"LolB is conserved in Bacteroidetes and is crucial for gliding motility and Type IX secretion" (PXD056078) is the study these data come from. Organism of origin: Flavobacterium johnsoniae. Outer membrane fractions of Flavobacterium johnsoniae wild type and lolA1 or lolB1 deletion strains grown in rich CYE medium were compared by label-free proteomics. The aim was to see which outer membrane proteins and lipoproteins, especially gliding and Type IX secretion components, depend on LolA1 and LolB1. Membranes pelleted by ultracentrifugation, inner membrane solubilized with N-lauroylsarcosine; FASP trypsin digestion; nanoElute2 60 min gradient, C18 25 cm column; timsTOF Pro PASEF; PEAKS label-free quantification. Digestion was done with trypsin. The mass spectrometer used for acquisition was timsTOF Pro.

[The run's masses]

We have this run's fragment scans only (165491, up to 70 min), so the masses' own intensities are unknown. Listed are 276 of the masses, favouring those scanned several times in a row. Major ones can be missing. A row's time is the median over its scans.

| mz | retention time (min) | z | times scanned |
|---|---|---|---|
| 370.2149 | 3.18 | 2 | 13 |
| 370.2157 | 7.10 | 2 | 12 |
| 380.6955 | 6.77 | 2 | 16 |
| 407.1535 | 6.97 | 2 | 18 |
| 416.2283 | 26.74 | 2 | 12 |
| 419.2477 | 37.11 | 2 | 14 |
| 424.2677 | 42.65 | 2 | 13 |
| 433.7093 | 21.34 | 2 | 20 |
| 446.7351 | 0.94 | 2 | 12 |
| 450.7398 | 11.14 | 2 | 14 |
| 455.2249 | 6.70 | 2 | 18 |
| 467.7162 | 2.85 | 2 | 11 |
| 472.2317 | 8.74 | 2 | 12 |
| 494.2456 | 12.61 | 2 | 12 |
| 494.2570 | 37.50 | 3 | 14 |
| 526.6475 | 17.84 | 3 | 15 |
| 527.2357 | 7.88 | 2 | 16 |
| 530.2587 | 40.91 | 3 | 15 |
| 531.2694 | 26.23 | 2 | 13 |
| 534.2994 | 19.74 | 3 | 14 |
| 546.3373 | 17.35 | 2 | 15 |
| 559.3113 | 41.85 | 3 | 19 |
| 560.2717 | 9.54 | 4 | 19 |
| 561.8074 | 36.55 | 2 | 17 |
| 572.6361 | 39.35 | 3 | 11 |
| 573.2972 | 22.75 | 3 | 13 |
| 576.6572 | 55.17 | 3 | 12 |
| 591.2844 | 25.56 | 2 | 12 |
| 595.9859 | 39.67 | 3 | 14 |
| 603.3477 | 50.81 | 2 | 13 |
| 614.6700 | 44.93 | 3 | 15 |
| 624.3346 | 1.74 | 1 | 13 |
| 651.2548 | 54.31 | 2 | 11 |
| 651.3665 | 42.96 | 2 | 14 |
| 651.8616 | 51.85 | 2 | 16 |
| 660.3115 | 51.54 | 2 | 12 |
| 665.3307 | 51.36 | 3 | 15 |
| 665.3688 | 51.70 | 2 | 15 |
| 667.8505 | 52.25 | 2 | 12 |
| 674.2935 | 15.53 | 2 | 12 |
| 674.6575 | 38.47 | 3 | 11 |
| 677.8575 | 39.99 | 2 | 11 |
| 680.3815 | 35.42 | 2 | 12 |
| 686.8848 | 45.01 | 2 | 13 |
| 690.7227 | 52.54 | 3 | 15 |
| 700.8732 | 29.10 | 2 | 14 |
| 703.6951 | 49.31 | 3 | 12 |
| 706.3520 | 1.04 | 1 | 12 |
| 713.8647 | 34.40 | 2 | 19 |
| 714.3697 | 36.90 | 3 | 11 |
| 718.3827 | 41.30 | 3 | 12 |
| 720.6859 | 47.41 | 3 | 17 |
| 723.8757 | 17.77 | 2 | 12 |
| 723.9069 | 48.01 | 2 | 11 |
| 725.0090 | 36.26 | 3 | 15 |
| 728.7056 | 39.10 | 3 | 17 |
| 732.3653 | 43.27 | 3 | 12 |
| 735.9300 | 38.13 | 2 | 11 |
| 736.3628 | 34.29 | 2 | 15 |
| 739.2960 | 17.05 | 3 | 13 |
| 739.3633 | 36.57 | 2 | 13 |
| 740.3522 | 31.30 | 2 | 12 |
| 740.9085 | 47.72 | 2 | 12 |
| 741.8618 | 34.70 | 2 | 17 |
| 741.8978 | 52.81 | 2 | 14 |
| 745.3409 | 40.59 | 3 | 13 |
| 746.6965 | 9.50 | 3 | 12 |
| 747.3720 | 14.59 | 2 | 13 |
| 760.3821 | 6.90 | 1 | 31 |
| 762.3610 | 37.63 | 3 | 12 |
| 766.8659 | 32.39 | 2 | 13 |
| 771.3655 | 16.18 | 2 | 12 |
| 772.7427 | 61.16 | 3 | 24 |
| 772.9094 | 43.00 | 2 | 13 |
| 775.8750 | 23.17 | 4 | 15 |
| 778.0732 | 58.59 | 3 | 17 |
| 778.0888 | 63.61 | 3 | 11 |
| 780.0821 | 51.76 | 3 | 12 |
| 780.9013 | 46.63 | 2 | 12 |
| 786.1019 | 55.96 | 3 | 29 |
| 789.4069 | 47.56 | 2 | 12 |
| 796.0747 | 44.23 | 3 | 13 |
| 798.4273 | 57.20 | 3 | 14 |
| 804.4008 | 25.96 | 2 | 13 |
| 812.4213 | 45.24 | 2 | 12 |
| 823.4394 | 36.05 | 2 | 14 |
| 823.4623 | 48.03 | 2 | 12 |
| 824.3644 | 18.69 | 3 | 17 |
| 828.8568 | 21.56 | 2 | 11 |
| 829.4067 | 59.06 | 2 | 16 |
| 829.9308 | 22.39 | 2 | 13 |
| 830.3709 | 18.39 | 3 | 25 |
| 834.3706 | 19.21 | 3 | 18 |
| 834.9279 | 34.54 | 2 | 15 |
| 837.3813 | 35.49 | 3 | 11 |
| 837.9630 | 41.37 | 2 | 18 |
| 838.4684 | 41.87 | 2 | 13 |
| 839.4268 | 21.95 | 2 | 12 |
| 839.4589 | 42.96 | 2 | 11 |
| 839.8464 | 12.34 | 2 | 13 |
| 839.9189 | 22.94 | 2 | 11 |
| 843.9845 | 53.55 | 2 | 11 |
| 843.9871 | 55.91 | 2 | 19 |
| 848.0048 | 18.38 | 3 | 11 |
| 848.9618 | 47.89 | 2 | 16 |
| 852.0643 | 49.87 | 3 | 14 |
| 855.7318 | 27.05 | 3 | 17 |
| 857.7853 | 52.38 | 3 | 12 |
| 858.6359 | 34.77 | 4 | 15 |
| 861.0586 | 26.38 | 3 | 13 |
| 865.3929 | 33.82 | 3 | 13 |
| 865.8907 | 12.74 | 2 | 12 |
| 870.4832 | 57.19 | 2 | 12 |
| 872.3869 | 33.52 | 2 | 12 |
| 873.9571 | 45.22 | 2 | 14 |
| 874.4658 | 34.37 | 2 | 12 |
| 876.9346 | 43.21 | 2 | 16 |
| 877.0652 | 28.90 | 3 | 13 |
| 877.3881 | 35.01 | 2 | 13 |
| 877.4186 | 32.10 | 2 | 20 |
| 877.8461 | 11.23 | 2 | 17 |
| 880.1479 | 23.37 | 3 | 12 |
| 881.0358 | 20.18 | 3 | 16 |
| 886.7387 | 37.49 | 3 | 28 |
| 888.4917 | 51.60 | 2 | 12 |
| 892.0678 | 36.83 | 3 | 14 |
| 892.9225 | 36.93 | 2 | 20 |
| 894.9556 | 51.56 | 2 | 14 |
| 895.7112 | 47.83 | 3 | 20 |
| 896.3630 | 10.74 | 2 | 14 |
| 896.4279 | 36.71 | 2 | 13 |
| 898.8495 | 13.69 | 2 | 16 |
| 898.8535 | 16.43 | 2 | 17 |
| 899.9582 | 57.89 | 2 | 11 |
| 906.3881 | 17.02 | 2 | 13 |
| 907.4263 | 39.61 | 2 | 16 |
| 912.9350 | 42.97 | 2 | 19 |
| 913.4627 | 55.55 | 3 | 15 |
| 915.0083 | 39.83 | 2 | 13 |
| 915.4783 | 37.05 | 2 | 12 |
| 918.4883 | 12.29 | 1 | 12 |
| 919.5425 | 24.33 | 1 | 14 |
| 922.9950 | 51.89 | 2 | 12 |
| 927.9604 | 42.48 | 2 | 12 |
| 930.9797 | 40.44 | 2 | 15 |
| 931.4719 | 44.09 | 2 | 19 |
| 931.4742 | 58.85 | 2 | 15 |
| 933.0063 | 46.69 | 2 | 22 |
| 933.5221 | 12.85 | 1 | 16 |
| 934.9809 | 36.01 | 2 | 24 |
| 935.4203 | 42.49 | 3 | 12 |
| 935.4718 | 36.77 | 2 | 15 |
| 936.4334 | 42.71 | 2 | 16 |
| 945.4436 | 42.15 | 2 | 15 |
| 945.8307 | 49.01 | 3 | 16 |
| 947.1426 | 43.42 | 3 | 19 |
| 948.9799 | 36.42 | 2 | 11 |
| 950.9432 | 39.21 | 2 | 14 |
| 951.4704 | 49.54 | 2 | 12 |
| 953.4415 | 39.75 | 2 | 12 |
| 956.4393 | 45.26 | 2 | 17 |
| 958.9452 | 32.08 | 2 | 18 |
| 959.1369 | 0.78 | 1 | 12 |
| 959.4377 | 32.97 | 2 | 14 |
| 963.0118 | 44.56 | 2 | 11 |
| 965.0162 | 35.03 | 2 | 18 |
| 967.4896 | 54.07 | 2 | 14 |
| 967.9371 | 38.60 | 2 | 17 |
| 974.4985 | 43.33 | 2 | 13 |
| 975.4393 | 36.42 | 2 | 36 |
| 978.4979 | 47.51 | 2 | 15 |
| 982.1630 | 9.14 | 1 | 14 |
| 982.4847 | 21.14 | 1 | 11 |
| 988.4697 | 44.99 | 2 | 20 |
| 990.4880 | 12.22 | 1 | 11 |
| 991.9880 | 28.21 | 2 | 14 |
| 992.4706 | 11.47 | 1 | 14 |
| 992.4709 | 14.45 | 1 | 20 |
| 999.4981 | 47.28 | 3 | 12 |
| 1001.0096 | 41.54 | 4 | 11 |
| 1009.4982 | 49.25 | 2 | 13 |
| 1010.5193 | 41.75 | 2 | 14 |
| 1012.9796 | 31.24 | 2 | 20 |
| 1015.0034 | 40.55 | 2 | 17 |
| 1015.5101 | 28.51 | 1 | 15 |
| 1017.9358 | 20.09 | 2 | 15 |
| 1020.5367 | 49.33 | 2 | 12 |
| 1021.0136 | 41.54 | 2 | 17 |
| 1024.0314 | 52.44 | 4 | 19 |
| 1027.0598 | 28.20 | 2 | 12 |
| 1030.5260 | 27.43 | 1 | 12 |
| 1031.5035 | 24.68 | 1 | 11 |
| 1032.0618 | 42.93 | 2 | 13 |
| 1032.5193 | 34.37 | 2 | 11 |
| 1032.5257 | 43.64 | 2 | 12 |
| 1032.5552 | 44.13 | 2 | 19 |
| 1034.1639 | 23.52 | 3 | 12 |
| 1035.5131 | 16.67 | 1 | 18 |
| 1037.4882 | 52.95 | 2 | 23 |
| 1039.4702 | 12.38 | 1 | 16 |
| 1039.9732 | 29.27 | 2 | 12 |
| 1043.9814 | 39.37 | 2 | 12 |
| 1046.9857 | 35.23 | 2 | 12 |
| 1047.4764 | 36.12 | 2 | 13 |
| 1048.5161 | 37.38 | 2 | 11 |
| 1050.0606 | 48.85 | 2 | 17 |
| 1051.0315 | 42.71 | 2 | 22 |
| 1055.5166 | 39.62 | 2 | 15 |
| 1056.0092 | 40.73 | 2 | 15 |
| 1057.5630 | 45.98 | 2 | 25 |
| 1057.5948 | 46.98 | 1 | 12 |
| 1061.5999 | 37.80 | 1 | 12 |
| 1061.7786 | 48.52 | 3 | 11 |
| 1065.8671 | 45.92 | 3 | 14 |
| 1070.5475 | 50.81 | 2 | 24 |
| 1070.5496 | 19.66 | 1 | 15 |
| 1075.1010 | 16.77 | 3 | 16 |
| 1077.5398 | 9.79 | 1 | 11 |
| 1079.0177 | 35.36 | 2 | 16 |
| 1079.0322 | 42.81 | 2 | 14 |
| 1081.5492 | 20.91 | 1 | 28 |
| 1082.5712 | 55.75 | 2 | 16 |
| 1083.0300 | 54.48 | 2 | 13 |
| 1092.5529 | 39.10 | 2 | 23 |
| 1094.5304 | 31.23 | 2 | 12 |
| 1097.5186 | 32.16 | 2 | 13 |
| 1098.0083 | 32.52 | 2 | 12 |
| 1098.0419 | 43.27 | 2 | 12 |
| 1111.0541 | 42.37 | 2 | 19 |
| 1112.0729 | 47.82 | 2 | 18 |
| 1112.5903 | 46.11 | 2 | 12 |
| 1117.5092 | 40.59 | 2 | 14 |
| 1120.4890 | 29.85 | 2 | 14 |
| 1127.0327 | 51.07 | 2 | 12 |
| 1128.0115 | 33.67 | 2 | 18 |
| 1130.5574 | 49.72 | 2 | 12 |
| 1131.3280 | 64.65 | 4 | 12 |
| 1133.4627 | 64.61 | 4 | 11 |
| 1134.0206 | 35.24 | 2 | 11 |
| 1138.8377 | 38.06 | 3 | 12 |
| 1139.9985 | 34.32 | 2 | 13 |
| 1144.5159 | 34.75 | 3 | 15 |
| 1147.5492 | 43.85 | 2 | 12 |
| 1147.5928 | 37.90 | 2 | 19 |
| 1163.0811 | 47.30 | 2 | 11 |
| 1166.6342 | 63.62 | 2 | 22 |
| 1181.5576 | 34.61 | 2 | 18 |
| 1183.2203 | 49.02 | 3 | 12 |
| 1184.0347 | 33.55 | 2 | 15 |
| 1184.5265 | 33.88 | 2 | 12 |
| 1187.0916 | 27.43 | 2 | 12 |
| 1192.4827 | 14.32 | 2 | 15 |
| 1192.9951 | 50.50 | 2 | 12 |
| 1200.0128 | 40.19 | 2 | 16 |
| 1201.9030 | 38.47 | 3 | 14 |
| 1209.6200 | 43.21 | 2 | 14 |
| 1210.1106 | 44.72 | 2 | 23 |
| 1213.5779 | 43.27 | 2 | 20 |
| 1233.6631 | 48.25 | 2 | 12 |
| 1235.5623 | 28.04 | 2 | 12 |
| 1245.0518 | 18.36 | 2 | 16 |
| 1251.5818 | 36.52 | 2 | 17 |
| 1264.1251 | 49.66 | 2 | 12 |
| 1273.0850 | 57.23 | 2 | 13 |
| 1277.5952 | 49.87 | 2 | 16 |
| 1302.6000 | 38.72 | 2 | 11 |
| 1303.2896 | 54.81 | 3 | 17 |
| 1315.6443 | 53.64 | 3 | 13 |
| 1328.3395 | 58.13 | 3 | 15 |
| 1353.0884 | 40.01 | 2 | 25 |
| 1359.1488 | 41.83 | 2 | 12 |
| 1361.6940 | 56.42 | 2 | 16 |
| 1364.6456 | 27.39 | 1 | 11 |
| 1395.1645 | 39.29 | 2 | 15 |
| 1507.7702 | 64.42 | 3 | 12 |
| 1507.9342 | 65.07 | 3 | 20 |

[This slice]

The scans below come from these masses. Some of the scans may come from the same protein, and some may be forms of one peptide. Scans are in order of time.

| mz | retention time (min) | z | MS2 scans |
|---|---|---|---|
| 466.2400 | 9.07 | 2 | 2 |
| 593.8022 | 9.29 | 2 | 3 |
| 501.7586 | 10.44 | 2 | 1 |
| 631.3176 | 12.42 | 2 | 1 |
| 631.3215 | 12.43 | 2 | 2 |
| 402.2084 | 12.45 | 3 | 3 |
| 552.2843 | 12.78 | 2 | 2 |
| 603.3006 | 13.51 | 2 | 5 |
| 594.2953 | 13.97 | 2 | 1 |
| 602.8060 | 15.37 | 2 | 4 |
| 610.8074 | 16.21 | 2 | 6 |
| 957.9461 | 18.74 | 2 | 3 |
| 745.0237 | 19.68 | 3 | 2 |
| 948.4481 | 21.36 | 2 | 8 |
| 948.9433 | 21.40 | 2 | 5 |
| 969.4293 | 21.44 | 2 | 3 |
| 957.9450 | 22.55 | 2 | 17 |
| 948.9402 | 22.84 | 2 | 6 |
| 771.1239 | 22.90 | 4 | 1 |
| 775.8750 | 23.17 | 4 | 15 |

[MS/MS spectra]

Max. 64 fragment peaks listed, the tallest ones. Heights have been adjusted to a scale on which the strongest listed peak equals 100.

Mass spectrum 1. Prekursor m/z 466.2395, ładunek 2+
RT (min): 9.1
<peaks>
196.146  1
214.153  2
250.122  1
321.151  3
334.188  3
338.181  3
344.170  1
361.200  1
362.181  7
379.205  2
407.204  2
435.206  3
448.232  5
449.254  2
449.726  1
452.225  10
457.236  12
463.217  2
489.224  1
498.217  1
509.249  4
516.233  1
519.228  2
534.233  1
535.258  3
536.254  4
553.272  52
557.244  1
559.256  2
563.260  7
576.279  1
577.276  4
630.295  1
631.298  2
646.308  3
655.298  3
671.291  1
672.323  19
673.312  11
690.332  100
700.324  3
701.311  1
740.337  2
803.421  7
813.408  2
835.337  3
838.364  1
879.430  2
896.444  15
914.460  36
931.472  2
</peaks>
Top hit: QIHTNYR
Estimated confidence: high
From: Outer membrane protein beta-barrel domain-containing protein (Fjoh_1311, A5FKD0)
Peak assignments:
a2+ 214.153
y2-NH3+ 321.151
y2+ 338.181
b3-H2O+ 361.200
b3-NH3+ 362.181
b3+ 379.205
y3+ 452.225
parent-H2O++ 457.236
y4-H2O+ 535.258
y4+ 553.272
b5-NH3+ 577.276
y5-H2O+ 672.323
y5-NH3+ 673.312
y5+ 690.332
b6-NH3+ 740.337
y6+ 803.421
parent+ 931.472

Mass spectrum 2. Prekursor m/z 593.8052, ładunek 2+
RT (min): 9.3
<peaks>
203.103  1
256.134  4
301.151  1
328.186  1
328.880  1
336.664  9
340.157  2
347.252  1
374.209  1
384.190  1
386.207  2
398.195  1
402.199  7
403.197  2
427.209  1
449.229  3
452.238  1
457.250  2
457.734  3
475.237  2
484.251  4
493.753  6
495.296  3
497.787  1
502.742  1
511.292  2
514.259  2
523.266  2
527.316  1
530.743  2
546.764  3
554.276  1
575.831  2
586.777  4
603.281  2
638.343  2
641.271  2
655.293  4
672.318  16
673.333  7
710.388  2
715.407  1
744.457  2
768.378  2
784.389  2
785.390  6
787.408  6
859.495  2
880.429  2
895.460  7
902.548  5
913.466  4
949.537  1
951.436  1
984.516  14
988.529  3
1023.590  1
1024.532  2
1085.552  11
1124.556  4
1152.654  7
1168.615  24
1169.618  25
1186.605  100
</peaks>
Top hit: TTAQIHT(-18.01)NYR
Estimated confidence: fairly high
From: Outer membrane protein beta-barrel domain-containing protein (Fjoh_1311, A5FKD0)
Peak assignments:
b2+ 203.103
b3-H2O+ 256.134
internal TAQ 301.151
y5++ 336.664
b4-H2O+ 384.190
b4+ 402.199
y5-NH3+ 655.293
y5+ 672.318
y6-NH3+ 768.378
y7-H2O+ 895.460
y7+ 913.466
y9+ 1085.552
parent+ 1186.605

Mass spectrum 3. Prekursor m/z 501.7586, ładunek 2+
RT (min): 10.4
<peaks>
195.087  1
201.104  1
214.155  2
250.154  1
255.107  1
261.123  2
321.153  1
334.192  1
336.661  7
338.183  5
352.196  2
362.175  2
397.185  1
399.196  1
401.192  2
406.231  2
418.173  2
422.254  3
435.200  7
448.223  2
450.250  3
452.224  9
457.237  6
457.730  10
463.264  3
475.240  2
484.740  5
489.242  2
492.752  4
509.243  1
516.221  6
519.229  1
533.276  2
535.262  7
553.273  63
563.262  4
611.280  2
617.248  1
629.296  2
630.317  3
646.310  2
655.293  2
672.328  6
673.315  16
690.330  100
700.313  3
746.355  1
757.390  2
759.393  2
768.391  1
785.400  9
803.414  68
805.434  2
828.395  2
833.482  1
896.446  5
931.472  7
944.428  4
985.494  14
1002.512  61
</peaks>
Compared with scan 1, the neutral mass is about 71.04 Da heavier. Shared peaks include that scan's y2+, y3+, y4+, y5+ and y6+. Moved by the same mass: that scan's b3+ to 450.250 (b4+ here).
Top hit: AQIHTNYR
Estimated confidence: high
From: Outer membrane protein beta-barrel domain-containing protein (Fjoh_1311, A5FKD0)
Peak assignments:
y2-NH3+ 321.153
y5-H2O++ 336.661
y2+ 338.183
internal IHT 352.196
y3-NH3+ 435.200
b4+ 450.250
y3+ 452.224
y7-H2O++ 457.237
y7-NH3++ 457.730
parent-H2O++ 492.752
internal HTNY 516.221
b5-H2O+ 533.276
y4-H2O+ 535.262
y4+ 553.273
y5+ 690.330
y6-H2O+ 785.400
y6+ 803.414
b7+ 828.395
y7+ 931.472
parent+ 1002.512

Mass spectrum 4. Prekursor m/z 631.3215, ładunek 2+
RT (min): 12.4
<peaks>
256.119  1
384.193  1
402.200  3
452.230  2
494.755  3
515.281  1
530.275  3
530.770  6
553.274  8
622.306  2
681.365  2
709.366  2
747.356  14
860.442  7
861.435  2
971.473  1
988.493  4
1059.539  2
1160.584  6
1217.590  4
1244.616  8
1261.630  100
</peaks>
Compared with scan 2, this peptide measures about 75.03 Da heavier. Recurring here: scan 2's b4+. Shifted by that mass: scan 2's y5+ to 747.356, y7+ to 988.493, y9+ to 1160.584.
Top hit: TTAQIH(+57.02)TNYR
Estimated confidence: fairly high
From: Outer membrane protein beta-barrel domain-containing protein (Fjoh_1311, A5FKD0)
Peak assignments:
b4-H2O+ 384.193
b4+ 402.200
y3+ 452.230
y7++ 494.755
b5+ 515.281
y8++ 530.275
y4+ 553.274
b6+ 709.366
y5+ 747.356
y6+ 860.442
y7-NH3+ 971.473
y7+ 988.493
y8+ 1059.539
y9+ 1160.584
parent+ 1261.630

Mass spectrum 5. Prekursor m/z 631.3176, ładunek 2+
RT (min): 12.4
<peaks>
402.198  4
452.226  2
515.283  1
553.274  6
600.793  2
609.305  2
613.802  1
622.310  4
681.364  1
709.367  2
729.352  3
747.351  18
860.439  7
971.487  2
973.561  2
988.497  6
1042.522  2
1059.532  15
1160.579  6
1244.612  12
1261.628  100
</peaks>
The same precursor as scan 4 and at about the same time. Shared peaks include scan 4's b6+, y3+, y4+, y5+, y6+, y7+, y8+ and y9+.
Top hit: TTAQIH(+57.02)TNYR
Estimated confidence: fairly high
From: Outer membrane protein beta-barrel domain-containing protein (Fjoh_1311, A5FKD0)
Peak assignments:
b4+ 402.198
y3+ 452.226
b5+ 515.283
y4+ 553.274
parent-H2O++ 622.310
a6+ 681.364
b6+ 709.367
y5+ 747.351
y6+ 860.439
y7+ 988.497
y8+ 1059.532
y9+ 1160.579
parent+ 1261.628

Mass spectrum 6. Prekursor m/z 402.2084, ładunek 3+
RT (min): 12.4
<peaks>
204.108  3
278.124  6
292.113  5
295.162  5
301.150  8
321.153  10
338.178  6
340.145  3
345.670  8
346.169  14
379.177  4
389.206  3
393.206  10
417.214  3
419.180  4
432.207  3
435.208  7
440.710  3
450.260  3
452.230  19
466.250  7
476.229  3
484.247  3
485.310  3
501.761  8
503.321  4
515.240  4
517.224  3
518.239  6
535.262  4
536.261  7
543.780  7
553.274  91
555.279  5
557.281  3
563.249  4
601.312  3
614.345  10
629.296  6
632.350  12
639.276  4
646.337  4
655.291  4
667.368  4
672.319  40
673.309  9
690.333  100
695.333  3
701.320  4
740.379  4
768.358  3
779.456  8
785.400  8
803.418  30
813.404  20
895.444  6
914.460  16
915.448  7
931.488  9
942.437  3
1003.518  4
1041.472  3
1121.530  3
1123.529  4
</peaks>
Relative to scan 5, the neutral mass is about 57.02 Da lighter. Shared peaks include scan 5's y3+ and y4+. Moved by the same mass: scan 5's y5+ to 690.333, y6+ to 803.418.
Top hit: TTAQIHTNYR
Estimated confidence: high
From: Outer membrane protein beta-barrel domain-containing protein (Fjoh_1311, A5FKD0)
Peak assignments:
internal TAQ 301.150
y2-NH3+ 321.153
y5++ 345.670
y6-H2O++ 393.206
y3+ 452.230
y8++ 501.761
y4-H2O+ 535.262
y4+ 553.274
y5-H2O+ 672.319
y5-NH3+ 673.309
y5+ 690.333
y6-H2O+ 785.400
y6+ 803.418

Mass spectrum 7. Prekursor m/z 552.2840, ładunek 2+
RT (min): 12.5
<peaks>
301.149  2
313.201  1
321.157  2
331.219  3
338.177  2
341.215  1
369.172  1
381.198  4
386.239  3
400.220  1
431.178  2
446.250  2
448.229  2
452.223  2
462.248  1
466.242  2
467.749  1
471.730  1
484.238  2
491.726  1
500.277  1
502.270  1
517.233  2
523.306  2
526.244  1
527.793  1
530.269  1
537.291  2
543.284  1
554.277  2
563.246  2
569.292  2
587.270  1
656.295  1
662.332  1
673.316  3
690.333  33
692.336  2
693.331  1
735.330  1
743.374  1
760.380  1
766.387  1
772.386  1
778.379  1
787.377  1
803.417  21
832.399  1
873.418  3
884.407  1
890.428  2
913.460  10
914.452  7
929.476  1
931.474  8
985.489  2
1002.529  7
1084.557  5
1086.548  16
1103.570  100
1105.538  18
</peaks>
Compared with scan 6, the neutral mass is about 101.05 Da lighter. Shared peaks include scan 6's y3+, y5+ and y6+.
Top hit: TAQIHTNYR
Estimated confidence: high
From: Outer membrane protein beta-barrel domain-containing protein (Fjoh_1311, A5FKD0)
Peak assignments:
b3+ 301.149
y2-NH3+ 321.157
y2+ 338.177
y3+ 452.223
y7++ 466.242
parent-H2O++ 543.284
y5-NH3+ 673.316
y5+ 690.333
b7+ 766.387
y6+ 803.417
y7-H2O+ 913.460
y7-NH3+ 914.452
y7+ 931.474
y8-NH3+ 985.489

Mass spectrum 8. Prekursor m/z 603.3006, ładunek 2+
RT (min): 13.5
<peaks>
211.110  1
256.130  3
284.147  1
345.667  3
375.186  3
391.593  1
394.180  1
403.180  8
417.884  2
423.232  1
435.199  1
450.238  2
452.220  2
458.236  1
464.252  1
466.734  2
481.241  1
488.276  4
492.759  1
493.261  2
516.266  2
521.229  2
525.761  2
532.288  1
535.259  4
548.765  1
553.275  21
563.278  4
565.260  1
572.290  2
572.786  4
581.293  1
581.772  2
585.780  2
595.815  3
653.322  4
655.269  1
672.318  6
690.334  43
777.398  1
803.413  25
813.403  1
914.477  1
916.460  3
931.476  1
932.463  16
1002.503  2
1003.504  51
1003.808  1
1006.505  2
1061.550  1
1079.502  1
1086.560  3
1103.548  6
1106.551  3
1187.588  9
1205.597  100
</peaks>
Against scan 6, this peptide measures about 0.98 Da heavier. The peaks in common include scan 6's y3+, y4+, y5+, y5++ and y6+.
Top hit: TTAQ(+0.98)IHTNYR
Estimated confidence: high
From: Outer membrane protein beta-barrel domain-containing protein (Fjoh_1311, A5FKD0)
Peak assignments:
b3-H2O+ 256.130
y5++ 345.667
a4+ 375.186
b4+ 403.180
y3-NH3+ 435.199
y3+ 452.220
y7++ 466.734
internal Q(+0.98)IHT 481.241
b5+ 516.266
y4-H2O+ 535.259
y4+ 553.275
b6+ 653.322
y5-H2O+ 672.318
y5+ 690.334
y6+ 803.413
y7+ 932.463
y8+ 1003.504
parent+ 1205.597

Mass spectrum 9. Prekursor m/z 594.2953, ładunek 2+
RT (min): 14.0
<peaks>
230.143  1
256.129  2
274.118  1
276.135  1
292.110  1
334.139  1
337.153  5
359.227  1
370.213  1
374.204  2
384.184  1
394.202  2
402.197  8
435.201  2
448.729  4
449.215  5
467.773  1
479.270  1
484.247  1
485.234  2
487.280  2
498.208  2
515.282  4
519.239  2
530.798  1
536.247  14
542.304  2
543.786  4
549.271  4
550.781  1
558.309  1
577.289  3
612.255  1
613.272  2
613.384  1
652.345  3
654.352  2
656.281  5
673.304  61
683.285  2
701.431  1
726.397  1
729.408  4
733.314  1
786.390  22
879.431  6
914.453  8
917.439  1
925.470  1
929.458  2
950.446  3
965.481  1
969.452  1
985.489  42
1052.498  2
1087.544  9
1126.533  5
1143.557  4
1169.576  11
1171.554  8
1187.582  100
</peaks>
Relative to scan 6, the neutral mass is about 17.03 Da lighter. Shifted by that mass, divided by the ion's charge: scan 6's y3+ to 435.201, y4+ to 536.247, y5+ to 673.304, y5++ to 337.153, y6+ to 786.390.
Top hit: TTAQIHTN(-17.03)YR
Estimated confidence: medium
From: Outer membrane protein beta-barrel domain-containing protein (Fjoh_1311, A5FKD0), if the peptide is right
Peak assignments:
b3-H2O+ 256.129
y5++ 337.153
a4+ 374.204
b4-H2O+ 384.184
b4+ 402.197
y3+ 435.201
y7-H2O++ 448.729
y7-NH3++ 449.215
y8-H2O++ 484.247
b5+ 515.282
y4+ 536.247
b6+ 652.345
y5-NH3+ 656.281
y5+ 673.304
y6+ 786.390
y7+ 914.453
y8+ 985.489
parent+ 1187.582

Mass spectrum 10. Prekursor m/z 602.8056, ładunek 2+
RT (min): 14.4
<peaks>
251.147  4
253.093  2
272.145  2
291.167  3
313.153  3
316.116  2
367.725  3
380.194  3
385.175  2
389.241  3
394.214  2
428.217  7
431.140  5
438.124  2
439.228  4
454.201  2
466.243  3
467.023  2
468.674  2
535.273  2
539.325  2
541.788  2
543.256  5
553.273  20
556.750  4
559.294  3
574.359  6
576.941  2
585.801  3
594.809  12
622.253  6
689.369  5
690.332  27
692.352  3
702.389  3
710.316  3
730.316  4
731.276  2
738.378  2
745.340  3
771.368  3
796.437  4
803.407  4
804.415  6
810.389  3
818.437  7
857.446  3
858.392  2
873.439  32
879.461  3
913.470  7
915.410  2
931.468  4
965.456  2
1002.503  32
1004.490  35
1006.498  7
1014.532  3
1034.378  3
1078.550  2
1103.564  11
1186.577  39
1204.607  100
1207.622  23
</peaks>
The same neutral mass as scan 6, at another charge, but 2 min later. The peaks in common include that scan's y4+, y5+ and y6+.
Top hit: TTAQIHTNYR
Estimated confidence: high
From: Outer membrane protein beta-barrel domain-containing protein (Fjoh_1311, A5FKD0)
Peak assignments:
b4-NH3+ 385.175
y7++ 466.243
y4-H2O+ 535.273
y4+ 553.273
y5+ 690.332
y6+ 803.407
y7-H2O+ 913.470
y7+ 931.468
y8+ 1002.503
y9+ 1103.564
parent+ 1204.607

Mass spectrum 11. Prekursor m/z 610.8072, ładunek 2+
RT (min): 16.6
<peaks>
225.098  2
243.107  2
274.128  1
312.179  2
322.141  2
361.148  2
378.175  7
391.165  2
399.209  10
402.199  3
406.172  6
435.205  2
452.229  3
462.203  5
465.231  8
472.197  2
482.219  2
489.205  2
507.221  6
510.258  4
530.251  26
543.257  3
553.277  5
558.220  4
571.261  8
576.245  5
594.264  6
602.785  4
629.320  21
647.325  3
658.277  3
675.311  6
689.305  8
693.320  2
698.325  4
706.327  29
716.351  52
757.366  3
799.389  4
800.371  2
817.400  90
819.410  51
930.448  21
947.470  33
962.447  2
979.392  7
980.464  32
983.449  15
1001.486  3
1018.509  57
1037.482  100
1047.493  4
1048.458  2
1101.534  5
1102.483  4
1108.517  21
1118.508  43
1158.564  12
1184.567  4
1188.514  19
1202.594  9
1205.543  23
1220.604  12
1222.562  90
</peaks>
Compared with scan 6, the neutral mass is about 16.00 Da heavier. Recurring here: that scan's y3+ and y4+. Moved by the same mass: scan 6's y5+ to 706.327, y6+ to 819.410.
Top hit: TTAQIH(+15.99)TNYR
Estimated confidence: fairly high
From: Outer membrane protein beta-barrel domain-containing protein (Fjoh_1311, A5FKD0)
Peak assignments:
b4+ 402.199
y3+ 452.229
y7-H2O++ 465.231
y4+ 553.277
y5-NH3+ 689.305
y5+ 706.327
y6+ 819.410
y7-NH3+ 930.448
y7+ 947.470
y8-NH3+ 1001.486
y8+ 1018.509
parent+ 1220.604

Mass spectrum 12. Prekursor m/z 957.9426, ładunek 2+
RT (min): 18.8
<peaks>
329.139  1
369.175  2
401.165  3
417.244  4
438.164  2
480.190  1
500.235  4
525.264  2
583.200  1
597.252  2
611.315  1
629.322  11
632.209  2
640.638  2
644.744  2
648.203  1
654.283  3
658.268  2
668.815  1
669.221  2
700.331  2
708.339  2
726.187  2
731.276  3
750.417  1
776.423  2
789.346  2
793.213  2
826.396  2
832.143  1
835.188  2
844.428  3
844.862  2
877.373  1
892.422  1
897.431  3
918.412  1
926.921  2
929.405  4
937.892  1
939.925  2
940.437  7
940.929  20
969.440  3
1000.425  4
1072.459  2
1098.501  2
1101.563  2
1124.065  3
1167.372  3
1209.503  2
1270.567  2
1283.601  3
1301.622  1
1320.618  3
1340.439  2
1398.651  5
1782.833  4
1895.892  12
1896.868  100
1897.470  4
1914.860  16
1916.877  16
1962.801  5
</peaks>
Top hit: DGLDVNSNNAATNPN(+0.98)GVNK
Estimated confidence: fairly high
From: Outer membrane protein beta-barrel domain-containing protein (Fjoh_1311, A5FKD0)
Peak assignments:
b4+ 401.165
y4+ 417.244
b5+ 500.235
b6-NH3+ 597.252
y6+ 629.322
y14++ 708.339
y8-H2O+ 826.396
y8+ 844.428
y9-H2O+ 897.431
b9+ 929.405
b10+ 1000.425
y13-H2O+ 1283.601
y13+ 1301.622
y14-NH3+ 1398.651
y18-NH3+ 1782.833

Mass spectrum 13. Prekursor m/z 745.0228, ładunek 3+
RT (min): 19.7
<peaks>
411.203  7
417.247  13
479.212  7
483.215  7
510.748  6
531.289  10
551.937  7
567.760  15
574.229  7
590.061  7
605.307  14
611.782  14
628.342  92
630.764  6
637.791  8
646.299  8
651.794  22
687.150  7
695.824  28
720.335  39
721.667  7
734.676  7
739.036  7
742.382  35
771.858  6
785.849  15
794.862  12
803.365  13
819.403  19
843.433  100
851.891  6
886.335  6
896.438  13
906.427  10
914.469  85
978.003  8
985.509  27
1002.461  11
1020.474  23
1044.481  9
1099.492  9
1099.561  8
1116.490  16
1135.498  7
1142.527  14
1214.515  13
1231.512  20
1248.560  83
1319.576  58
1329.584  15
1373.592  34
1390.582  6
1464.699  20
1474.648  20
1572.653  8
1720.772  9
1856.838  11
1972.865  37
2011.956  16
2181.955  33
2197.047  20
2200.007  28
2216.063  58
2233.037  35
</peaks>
Top hit: YRDGLDVNSNNAATNPNGVNK
Estimated confidence: high
From: Outer membrane protein beta-barrel domain-containing protein (Fjoh_1311, A5FKD0)
Peak assignments:
y4+ 417.247
b9++ 510.748
y5+ 531.289
b10++ 567.760
b5+ 605.307
y6+ 628.342
b12-NH3++ 651.794
b13++ 695.824
b6+ 720.335
y7+ 742.382
b15-NH3++ 794.862
b15++ 803.365
b7+ 819.403
y8+ 843.433
b16++ 851.891
y9+ 914.469
y10+ 985.509
b9-H2O+ 1002.461
b9+ 1020.474
y11+ 1099.561
b10-H2O+ 1116.490
b11-NH3+ 1231.512
b11+ 1248.560
b12+ 1319.576
b13-NH3+ 1373.592
b14-NH3+ 1474.648
b18-NH3+ 1856.838

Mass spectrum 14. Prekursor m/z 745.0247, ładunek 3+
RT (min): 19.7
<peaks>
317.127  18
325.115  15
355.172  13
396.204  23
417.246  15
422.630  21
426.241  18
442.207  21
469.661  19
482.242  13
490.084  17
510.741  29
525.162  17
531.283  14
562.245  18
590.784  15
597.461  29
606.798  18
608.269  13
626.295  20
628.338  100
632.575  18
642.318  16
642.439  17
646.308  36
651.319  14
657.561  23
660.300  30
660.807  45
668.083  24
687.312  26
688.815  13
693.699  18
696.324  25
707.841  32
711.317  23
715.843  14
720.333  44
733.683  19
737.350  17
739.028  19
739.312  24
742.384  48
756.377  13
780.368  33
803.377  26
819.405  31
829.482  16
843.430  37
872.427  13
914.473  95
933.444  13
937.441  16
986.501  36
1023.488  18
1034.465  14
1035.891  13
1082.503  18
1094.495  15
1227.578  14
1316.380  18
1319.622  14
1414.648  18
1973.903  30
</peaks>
The same precursor as scan 13 and at about the same time. Shared peaks include that scan's b9++, b15++, y4+, y5+, y6+, y7+, y8+ and y9+.
Top hit: YRDGLDVNSNNAATNPNGVNK
Estimated confidence: high
From: Outer membrane protein beta-barrel domain-containing protein (Fjoh_1311, A5FKD0)
Peak assignments:
y4+ 417.246
b9++ 510.741
y5+ 531.283
y6+ 628.338
b12++ 660.300
b12++ isotope 660.807
b13-NH3++ 687.312
y14++ 707.841
b6+ 720.333
b14-H2O++ 737.350
parent-H2O+++ 739.028
y7+ 742.384
b15++ 803.377
b7+ 819.405
y8+ 843.430
y9+ 914.473
b8+ 933.444
b18++ 937.441
y11-NH3+ 1082.503
b12+ 1319.622
y14+ 1414.648

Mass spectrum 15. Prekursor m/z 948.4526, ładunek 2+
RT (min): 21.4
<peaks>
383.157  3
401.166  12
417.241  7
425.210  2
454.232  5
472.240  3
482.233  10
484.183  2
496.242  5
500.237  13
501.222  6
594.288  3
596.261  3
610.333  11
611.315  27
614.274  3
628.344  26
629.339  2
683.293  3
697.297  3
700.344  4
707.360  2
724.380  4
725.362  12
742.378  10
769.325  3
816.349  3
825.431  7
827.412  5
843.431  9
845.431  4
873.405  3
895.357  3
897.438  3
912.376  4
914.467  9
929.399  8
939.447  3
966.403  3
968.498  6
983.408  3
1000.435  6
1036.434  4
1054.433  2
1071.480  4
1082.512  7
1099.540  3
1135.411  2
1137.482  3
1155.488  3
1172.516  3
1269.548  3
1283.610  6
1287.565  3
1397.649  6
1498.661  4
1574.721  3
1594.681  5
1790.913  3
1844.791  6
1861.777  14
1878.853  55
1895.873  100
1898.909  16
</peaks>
Compared with scan 12, the neutral mass is about 18.98 Da lighter. The peaks in common include scan 12's b4+, b5+ and y4+.
Top hit: DGLDVNS(-18.01)NNAATNPNGVNK
Estimated confidence: fairly high
From: Outer membrane protein beta-barrel domain-containing protein (Fjoh_1311, A5FKD0)
Peak assignments:
b4-H2O+ 383.157
b4+ 401.166
y4+ 417.241
a5+ 472.240
b5-H2O+ 482.233
b5+ 500.237
b6-H2O+ 596.261
y6-NH3+ 611.315
b6+ 614.274
y6+ 628.344
b7+ 683.293
y7-NH3+ 725.362
y7+ 742.378
y8-H2O+ 825.431
y8+ 843.431
y9-NH3+ 897.438
y9+ 914.467
parent-H2O++ 939.447
y10-NH3+ 968.498
b11-NH3+ 1036.434
y11-NH3+ 1082.512
y11+ 1099.540
b12-NH3+ 1137.482
parent+ 1895.873

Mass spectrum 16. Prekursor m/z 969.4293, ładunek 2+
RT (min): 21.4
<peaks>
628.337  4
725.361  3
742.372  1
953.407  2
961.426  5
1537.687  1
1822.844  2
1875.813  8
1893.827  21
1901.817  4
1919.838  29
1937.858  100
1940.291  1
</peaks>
Top hit: DGLDVNSNNAATNPNGVNK + an aluminium ion in place of three protons (+23.958 Da) (site open)
Estimated confidence: low
From: Outer membrane protein beta-barrel domain-containing protein (Fjoh_1311, A5FKD0), if the peptide is right
Peak assignments:
y6+ 628.337
y7-NH3+ 725.361
y7+ 742.372
y18+ 1822.844
parent+ 1937.858

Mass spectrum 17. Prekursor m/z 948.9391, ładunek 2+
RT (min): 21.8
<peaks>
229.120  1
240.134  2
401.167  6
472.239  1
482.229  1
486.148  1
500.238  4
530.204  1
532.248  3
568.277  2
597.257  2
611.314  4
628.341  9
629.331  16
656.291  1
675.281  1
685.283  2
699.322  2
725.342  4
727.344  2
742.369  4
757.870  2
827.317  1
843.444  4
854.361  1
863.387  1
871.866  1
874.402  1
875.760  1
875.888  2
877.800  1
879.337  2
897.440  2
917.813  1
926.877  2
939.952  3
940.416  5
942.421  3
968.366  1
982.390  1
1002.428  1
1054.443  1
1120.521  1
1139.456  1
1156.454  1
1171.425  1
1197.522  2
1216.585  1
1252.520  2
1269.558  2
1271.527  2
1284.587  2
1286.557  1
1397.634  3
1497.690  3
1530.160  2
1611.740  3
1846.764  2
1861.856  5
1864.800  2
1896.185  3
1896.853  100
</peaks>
Top hit: DGLDVN(-17.03)SNNAATNPNGVNK
Estimated confidence: very low
Could also be: DGLDVNSN(-17.03)NAATNPNGVNK (very low); DGLDVNSNN(-17.03)AATNPNGVNK (very low)
The fragments leave the site open.
From: Outer membrane protein beta-barrel domain-containing protein (Fjoh_1311, A5FKD0), if the peptide is right
Peak assignments, assuming the first:
b4+ 401.167
a5+ 472.239
b5-H2O+ 482.229
b5+ 500.238
b6+ 597.257
y6-NH3+ 611.314
y6+ 628.341
y14++ 699.322
y8+ 843.444
y9-NH3+ 897.440
parent-NH3++ 940.416
b11+ 1054.443
b13-NH3+ 1252.520
b13+ 1269.558
y14+ 1397.634
y16+ 1611.740

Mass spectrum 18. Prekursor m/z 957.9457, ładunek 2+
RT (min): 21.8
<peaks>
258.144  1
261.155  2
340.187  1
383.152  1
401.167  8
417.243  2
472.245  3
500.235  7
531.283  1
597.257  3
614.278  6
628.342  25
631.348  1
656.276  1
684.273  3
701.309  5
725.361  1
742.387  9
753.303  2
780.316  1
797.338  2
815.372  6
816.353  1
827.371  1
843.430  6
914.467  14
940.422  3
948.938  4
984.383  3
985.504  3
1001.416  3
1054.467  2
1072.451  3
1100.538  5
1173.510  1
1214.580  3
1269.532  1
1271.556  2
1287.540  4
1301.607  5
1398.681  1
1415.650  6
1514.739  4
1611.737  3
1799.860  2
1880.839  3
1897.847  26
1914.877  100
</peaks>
The same precursor as scan 12, but 3 min later. A modification may sit on another residue here, which would move the fragments between the two sites. Recurring here: that scan's b4+, b5+, y4+ and y13+.
Top hit: DGLDVNSNN(+0.98)AATNPNGVNK
Estimated confidence: fairly high
From: Outer membrane protein beta-barrel domain-containing protein (Fjoh_1311, A5FKD0)
Peak assignments:
a3+ 258.144
y2+ 261.155
b4-H2O+ 383.152
b4+ 401.167
y4+ 417.243
b5+ 500.235
y5+ 531.283
b6-NH3+ 597.257
b6+ 614.278
y6+ 628.342
b7+ 701.309
y7-NH3+ 725.361
y7+ 742.387
b8-H2O+ 797.338
y16++ 815.372
y8+ 843.430
y9+ 914.467
parent-H2O++ 948.938
b10-NH3+ 984.383
y10+ 985.504
b10+ 1001.416
b11+ 1072.451
y11+ 1100.538
b12+ 1173.510
y12+ 1214.580
b13-H2O+ 1269.532
b13+ 1287.540
y13+ 1301.607
y14+ 1415.650
y16-H2O+ 1611.737
y18+ 1799.860
parent+ 1914.877

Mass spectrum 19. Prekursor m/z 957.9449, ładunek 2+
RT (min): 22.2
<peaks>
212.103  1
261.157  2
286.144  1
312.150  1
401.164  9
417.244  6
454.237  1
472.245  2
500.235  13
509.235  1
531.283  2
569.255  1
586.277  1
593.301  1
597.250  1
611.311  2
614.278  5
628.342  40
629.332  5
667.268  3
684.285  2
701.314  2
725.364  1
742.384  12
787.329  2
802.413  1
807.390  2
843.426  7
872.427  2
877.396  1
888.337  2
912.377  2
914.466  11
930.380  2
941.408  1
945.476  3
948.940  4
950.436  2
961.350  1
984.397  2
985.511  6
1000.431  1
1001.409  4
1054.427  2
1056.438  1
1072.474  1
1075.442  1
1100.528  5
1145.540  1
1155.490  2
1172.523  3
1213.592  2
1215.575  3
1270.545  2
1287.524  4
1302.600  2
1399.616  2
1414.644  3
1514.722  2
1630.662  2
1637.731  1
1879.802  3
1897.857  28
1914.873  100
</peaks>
The same precursor as scan 18 and at about the same time. The peaks in common include that scan's y4+, y5+, y6+, y7+, y8+, y9+, y10+ and y11+.
Top hit: DGLDVNSNN(+0.98)AATNPNGVNK
Estimated confidence: fairly high
From: Outer membrane protein beta-barrel domain-containing protein (Fjoh_1311, A5FKD0)
Peak assignments:
internal NP 212.103
y2+ 261.157
b3+ 286.144
b4+ 401.164
y4+ 417.244
b5+ 500.235
y5+ 531.283
b6-NH3+ 597.250
y6-NH3+ 611.311
b6+ 614.278
y6+ 628.342
b7-NH3+ 684.285
b7+ 701.314
y7-NH3+ 725.364
y7+ 742.384
y8+ 843.426
b9-H2O+ 912.377
y9+ 914.466
b9+ 930.380
parent-H2O++ 948.940
b10-NH3+ 984.397
y10+ 985.511
b10+ 1001.409
b11-H2O+ 1054.427
b11+ 1072.474
y11+ 1100.528
b12-H2O+ 1155.490
b13+ 1287.524
y15+ 1514.722
b17-NH3+ 1637.731
parent+ 1914.873

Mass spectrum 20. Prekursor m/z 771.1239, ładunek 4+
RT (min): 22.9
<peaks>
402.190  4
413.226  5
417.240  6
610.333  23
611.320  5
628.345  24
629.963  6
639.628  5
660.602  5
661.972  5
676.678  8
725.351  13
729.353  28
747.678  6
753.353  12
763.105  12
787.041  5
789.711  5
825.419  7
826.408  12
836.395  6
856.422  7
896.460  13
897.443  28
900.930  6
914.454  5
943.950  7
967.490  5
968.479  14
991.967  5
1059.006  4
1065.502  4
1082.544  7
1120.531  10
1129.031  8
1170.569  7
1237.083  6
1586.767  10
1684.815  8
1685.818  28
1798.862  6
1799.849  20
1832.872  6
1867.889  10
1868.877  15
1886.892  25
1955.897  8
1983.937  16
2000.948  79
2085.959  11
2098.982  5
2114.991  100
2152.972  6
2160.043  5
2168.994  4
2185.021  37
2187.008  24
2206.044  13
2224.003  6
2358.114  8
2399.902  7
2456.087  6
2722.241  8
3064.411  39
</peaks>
Top hit: TTAQIHTNYRDGLDVNSNNAAT(-18.01)NPNGVNK
Estimated confidence: very low
From: Outer membrane protein beta-barrel domain-containing protein (Fjoh_1311, A5FKD0), if the peptide is right
Peak assignments:
y4+ 417.240
y6-NH3+ 611.320
y6+ 628.345
y7-NH3+ 725.351
b20+++ 729.353
y8+ 825.419
y9+ 896.460
b17++ 943.950
y10+ 967.490
b18-H2O++ 991.967
b21-NH3++ 1120.531
b21++ 1129.031
b22++ 1170.569
b14+ 1586.767
b15+ 1685.818
b16+ 1799.849
b17-H2O+ 1868.877
b17+ 1886.892
b18-NH3+ 1983.937
b18+ 2000.948
b19+ 2114.991
b20-NH3+ 2168.994
b26+ 2722.241

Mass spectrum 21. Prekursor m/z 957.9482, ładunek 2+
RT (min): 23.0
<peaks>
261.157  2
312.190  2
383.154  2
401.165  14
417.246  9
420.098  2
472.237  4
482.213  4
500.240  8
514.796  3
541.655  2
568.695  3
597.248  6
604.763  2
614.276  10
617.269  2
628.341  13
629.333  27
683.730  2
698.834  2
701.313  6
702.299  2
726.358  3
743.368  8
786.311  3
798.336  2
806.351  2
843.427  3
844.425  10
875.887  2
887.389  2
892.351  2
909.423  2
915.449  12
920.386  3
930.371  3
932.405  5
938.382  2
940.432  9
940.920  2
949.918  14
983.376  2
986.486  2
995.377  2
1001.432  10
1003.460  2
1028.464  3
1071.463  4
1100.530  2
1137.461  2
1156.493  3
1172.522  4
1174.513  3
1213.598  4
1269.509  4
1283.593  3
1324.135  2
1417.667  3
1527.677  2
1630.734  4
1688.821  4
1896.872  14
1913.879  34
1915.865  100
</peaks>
The same precursor as scan 18. A modification may sit on another residue here, which would move the fragments between the two sites. The peaks in common include scan 18's b4+, b5+, b6+, b7+, y2+, y4+ and y11+.
Top hit: DGLDVNSNNAATNPN(+0.98)GVNK
Estimated confidence: medium
Could also be: DGLDVNSNNAATN(+0.98)PNGVNK (very low)
The fragments leave the site open.
From: Outer membrane protein beta-barrel domain-containing protein (Fjoh_1311, A5FKD0)
Peak assignments, assuming the first:
y2+ 261.157
b4-H2O+ 383.154
b4+ 401.165
y4+ 417.246
a5+ 472.237
b5+ 500.240
b6-NH3+ 597.248
b6+ 614.276
y6+ 629.333
b7+ 701.313
y7+ 743.368
b8-NH3+ 798.336
y8+ 844.425
y9+ 915.449
y10+ 986.486
b11+ 1071.463
y11+ 1100.530
b12+ 1172.522
b13-NH3+ 1269.509
y13-H2O+ 1283.593

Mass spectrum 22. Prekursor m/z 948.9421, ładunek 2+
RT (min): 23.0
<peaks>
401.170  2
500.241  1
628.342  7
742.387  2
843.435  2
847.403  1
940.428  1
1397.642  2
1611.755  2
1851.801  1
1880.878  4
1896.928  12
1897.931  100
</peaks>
Top hit: DGLDVNSN(-17.03)NAATNPNGVNK
Estimated confidence: very low
Could also be: DGLDVNSNN(-17.03)AATNPNGVNK (very low); DGLDVN(-17.03)SNNAATNPNGVNK (very low)
The fragments leave the site open.
From: Outer membrane protein beta-barrel domain-containing protein (Fjoh_1311, A5FKD0), if the peptide is right
Peak assignments, assuming the first:
b4+ 401.170
b5+ 500.241
y6+ 628.342
y7+ 742.387
y8+ 843.435
parent-NH3++ 940.428
y14+ 1397.642
y16+ 1611.755

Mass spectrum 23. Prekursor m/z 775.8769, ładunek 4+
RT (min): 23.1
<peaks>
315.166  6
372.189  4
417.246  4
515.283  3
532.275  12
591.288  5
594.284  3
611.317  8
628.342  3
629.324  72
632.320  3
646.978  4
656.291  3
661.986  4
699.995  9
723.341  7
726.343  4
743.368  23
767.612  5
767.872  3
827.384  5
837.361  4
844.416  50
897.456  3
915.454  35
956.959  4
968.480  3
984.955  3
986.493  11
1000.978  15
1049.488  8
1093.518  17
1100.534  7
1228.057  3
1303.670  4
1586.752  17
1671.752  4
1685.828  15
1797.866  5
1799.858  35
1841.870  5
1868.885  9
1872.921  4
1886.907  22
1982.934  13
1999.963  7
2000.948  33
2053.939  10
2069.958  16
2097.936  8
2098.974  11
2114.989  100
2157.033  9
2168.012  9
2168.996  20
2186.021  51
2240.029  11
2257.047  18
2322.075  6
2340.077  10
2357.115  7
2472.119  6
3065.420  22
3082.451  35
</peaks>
Relative to scan 18, the neutral mass is about 1185.60 Da heavier. Recurring here: scan 18's y4+ and y11+. Moved by the same mass: that scan's b4+ to 1586.752 (b14+ here), b5+ to 1685.828 (b15+ here), b6+ to 1799.858 (b16+ here), b7+ to 1886.907 (b17+ here).
Top hit: TTAQIHTNYRDGLDVNSNNAATNPN(+0.98)GVNK
Estimated confidence: fairly high
From: Outer membrane protein beta-barrel domain-containing protein (Fjoh_1311, A5FKD0)
Peak assignments:
y6++ 315.166
y7++ 372.189
y4+ 417.246
b5+ 515.283
y5+ 532.275
y6+ 629.324
y7-NH3+ 726.343
y7+ 743.368
y8-NH3+ 827.384
y8+ 844.416
y9+ 915.454
y10-H2O+ 968.480
y10+ 986.493
b18++ 1000.978
b19-NH3++ 1049.488
b20++ 1093.518
y11+ 1100.534
b23-NH3++ 1228.057
b14+ 1586.752
b15+ 1685.828
b16+ 1799.858
b17-H2O+ 1868.885
b17+ 1886.907
b18-H2O+ 1982.934
b18+ 2000.948
y20-NH3+ 2053.939
b19-NH3+ 2097.936
b19+ 2114.989
b20-H2O+ 2168.012
b20-NH3+ 2168.996
b20+ 2186.021
b21-NH3+ 2240.029
b21+ 2257.047
b22-H2O+ 2340.077

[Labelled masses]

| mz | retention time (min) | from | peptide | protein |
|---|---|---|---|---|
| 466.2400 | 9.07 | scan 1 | QIHTNYR | Outer membrane protein beta-barrel domain-containing protein (A5FKD0) |
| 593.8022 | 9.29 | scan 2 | TTAQIHT(-18.01)NYR | Outer membrane protein beta-barrel domain-containing protein (A5FKD0) |
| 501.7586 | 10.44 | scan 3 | AQIHTNYR | Outer membrane protein beta-barrel domain-containing protein (A5FKD0) |
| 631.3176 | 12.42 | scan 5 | TTAQIH(+57.02)TNYR | Outer membrane protein beta-barrel domain-containing protein (A5FKD0) |
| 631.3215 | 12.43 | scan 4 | TTAQIH(+57.02)TNYR | Outer membrane protein beta-barrel domain-containing protein (A5FKD0) |
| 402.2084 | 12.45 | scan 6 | TTAQIHTNYR | Outer membrane protein beta-barrel domain-containing protein (A5FKD0) |
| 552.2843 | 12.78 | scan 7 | TAQIHTNYR | Outer membrane protein beta-barrel domain-containing protein (A5FKD0) |
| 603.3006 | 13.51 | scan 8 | TTAQ(+0.98)IHTNYR | Outer membrane protein beta-barrel domain-containing protein (A5FKD0) |
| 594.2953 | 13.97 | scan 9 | TTAQIHTN(-17.03)YR (uncertain) | Outer membrane protein beta-barrel domain-containing protein (A5FKD0), if the peptide is right |
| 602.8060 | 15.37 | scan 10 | TTAQIHTNYR | Outer membrane protein beta-barrel domain-containing protein (A5FKD0) |
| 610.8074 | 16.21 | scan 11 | TTAQIH(+15.99)TNYR | Outer membrane protein beta-barrel domain-containing protein (A5FKD0) |
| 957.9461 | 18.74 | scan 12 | DGLDVNSNNAATNPN(+0.98)GVNK | Outer membrane protein beta-barrel domain-containing protein (A5FKD0) |
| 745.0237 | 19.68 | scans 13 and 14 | YRDGLDVNSNNAATNPNGVNK | Outer membrane protein beta-barrel domain-containing protein (A5FKD0) |
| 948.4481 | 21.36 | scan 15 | DGLDVNS(-18.01)NNAATNPNGVNK | Outer membrane protein beta-barrel domain-containing protein (A5FKD0) |
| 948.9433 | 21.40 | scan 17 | DGLDVN(-17.03)SNNAATNPNGVNK (only a guess) | Outer membrane protein beta-barrel domain-containing protein (A5FKD0), if the peptide is right |
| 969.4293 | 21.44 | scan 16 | DGLDVNSNNAATNPNGVNK with an aluminium ion in place of three protons (+23.958 Da) (unlocalised) (only a guess) | Outer membrane protein beta-barrel domain-containing protein (A5FKD0), if the peptide is right |
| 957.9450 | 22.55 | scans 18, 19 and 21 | DGLDVNSNN(+0.98)AATNPNGVNK | Outer membrane protein beta-barrel domain-containing protein (A5FKD0) |
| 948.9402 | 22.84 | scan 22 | DGLDVNSN(-17.03)NAATNPNGVNK (only a guess) | Outer membrane protein beta-barrel domain-containing protein (A5FKD0), if the peptide is right |
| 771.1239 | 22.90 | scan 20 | TTAQIHTNYRDGLDVNSNNAAT(-18.01)NPNGVNK (only a guess) | Outer membrane protein beta-barrel domain-containing protein (A5FKD0), if the peptide is right |
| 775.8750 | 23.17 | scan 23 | TTAQIHTNYRDGLDVNSNNAATNPN(+0.98)GVNK | Outer membrane protein beta-barrel domain-containing protein (A5FKD0) |

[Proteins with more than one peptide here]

- Scans 1, 2, 3, 4, 5, 6, 7, 8, 10, 11, 12, 13, 14, 15, 18, 19, 21 and 23: 7 peptides of Outer membrane protein beta-barrel domain-containing protein (Fjoh_1311, A5FKD0). These scans cover residues 254-282 of its 308 residues. Scans 9, 16, 17, 20 and 22 may belong here too.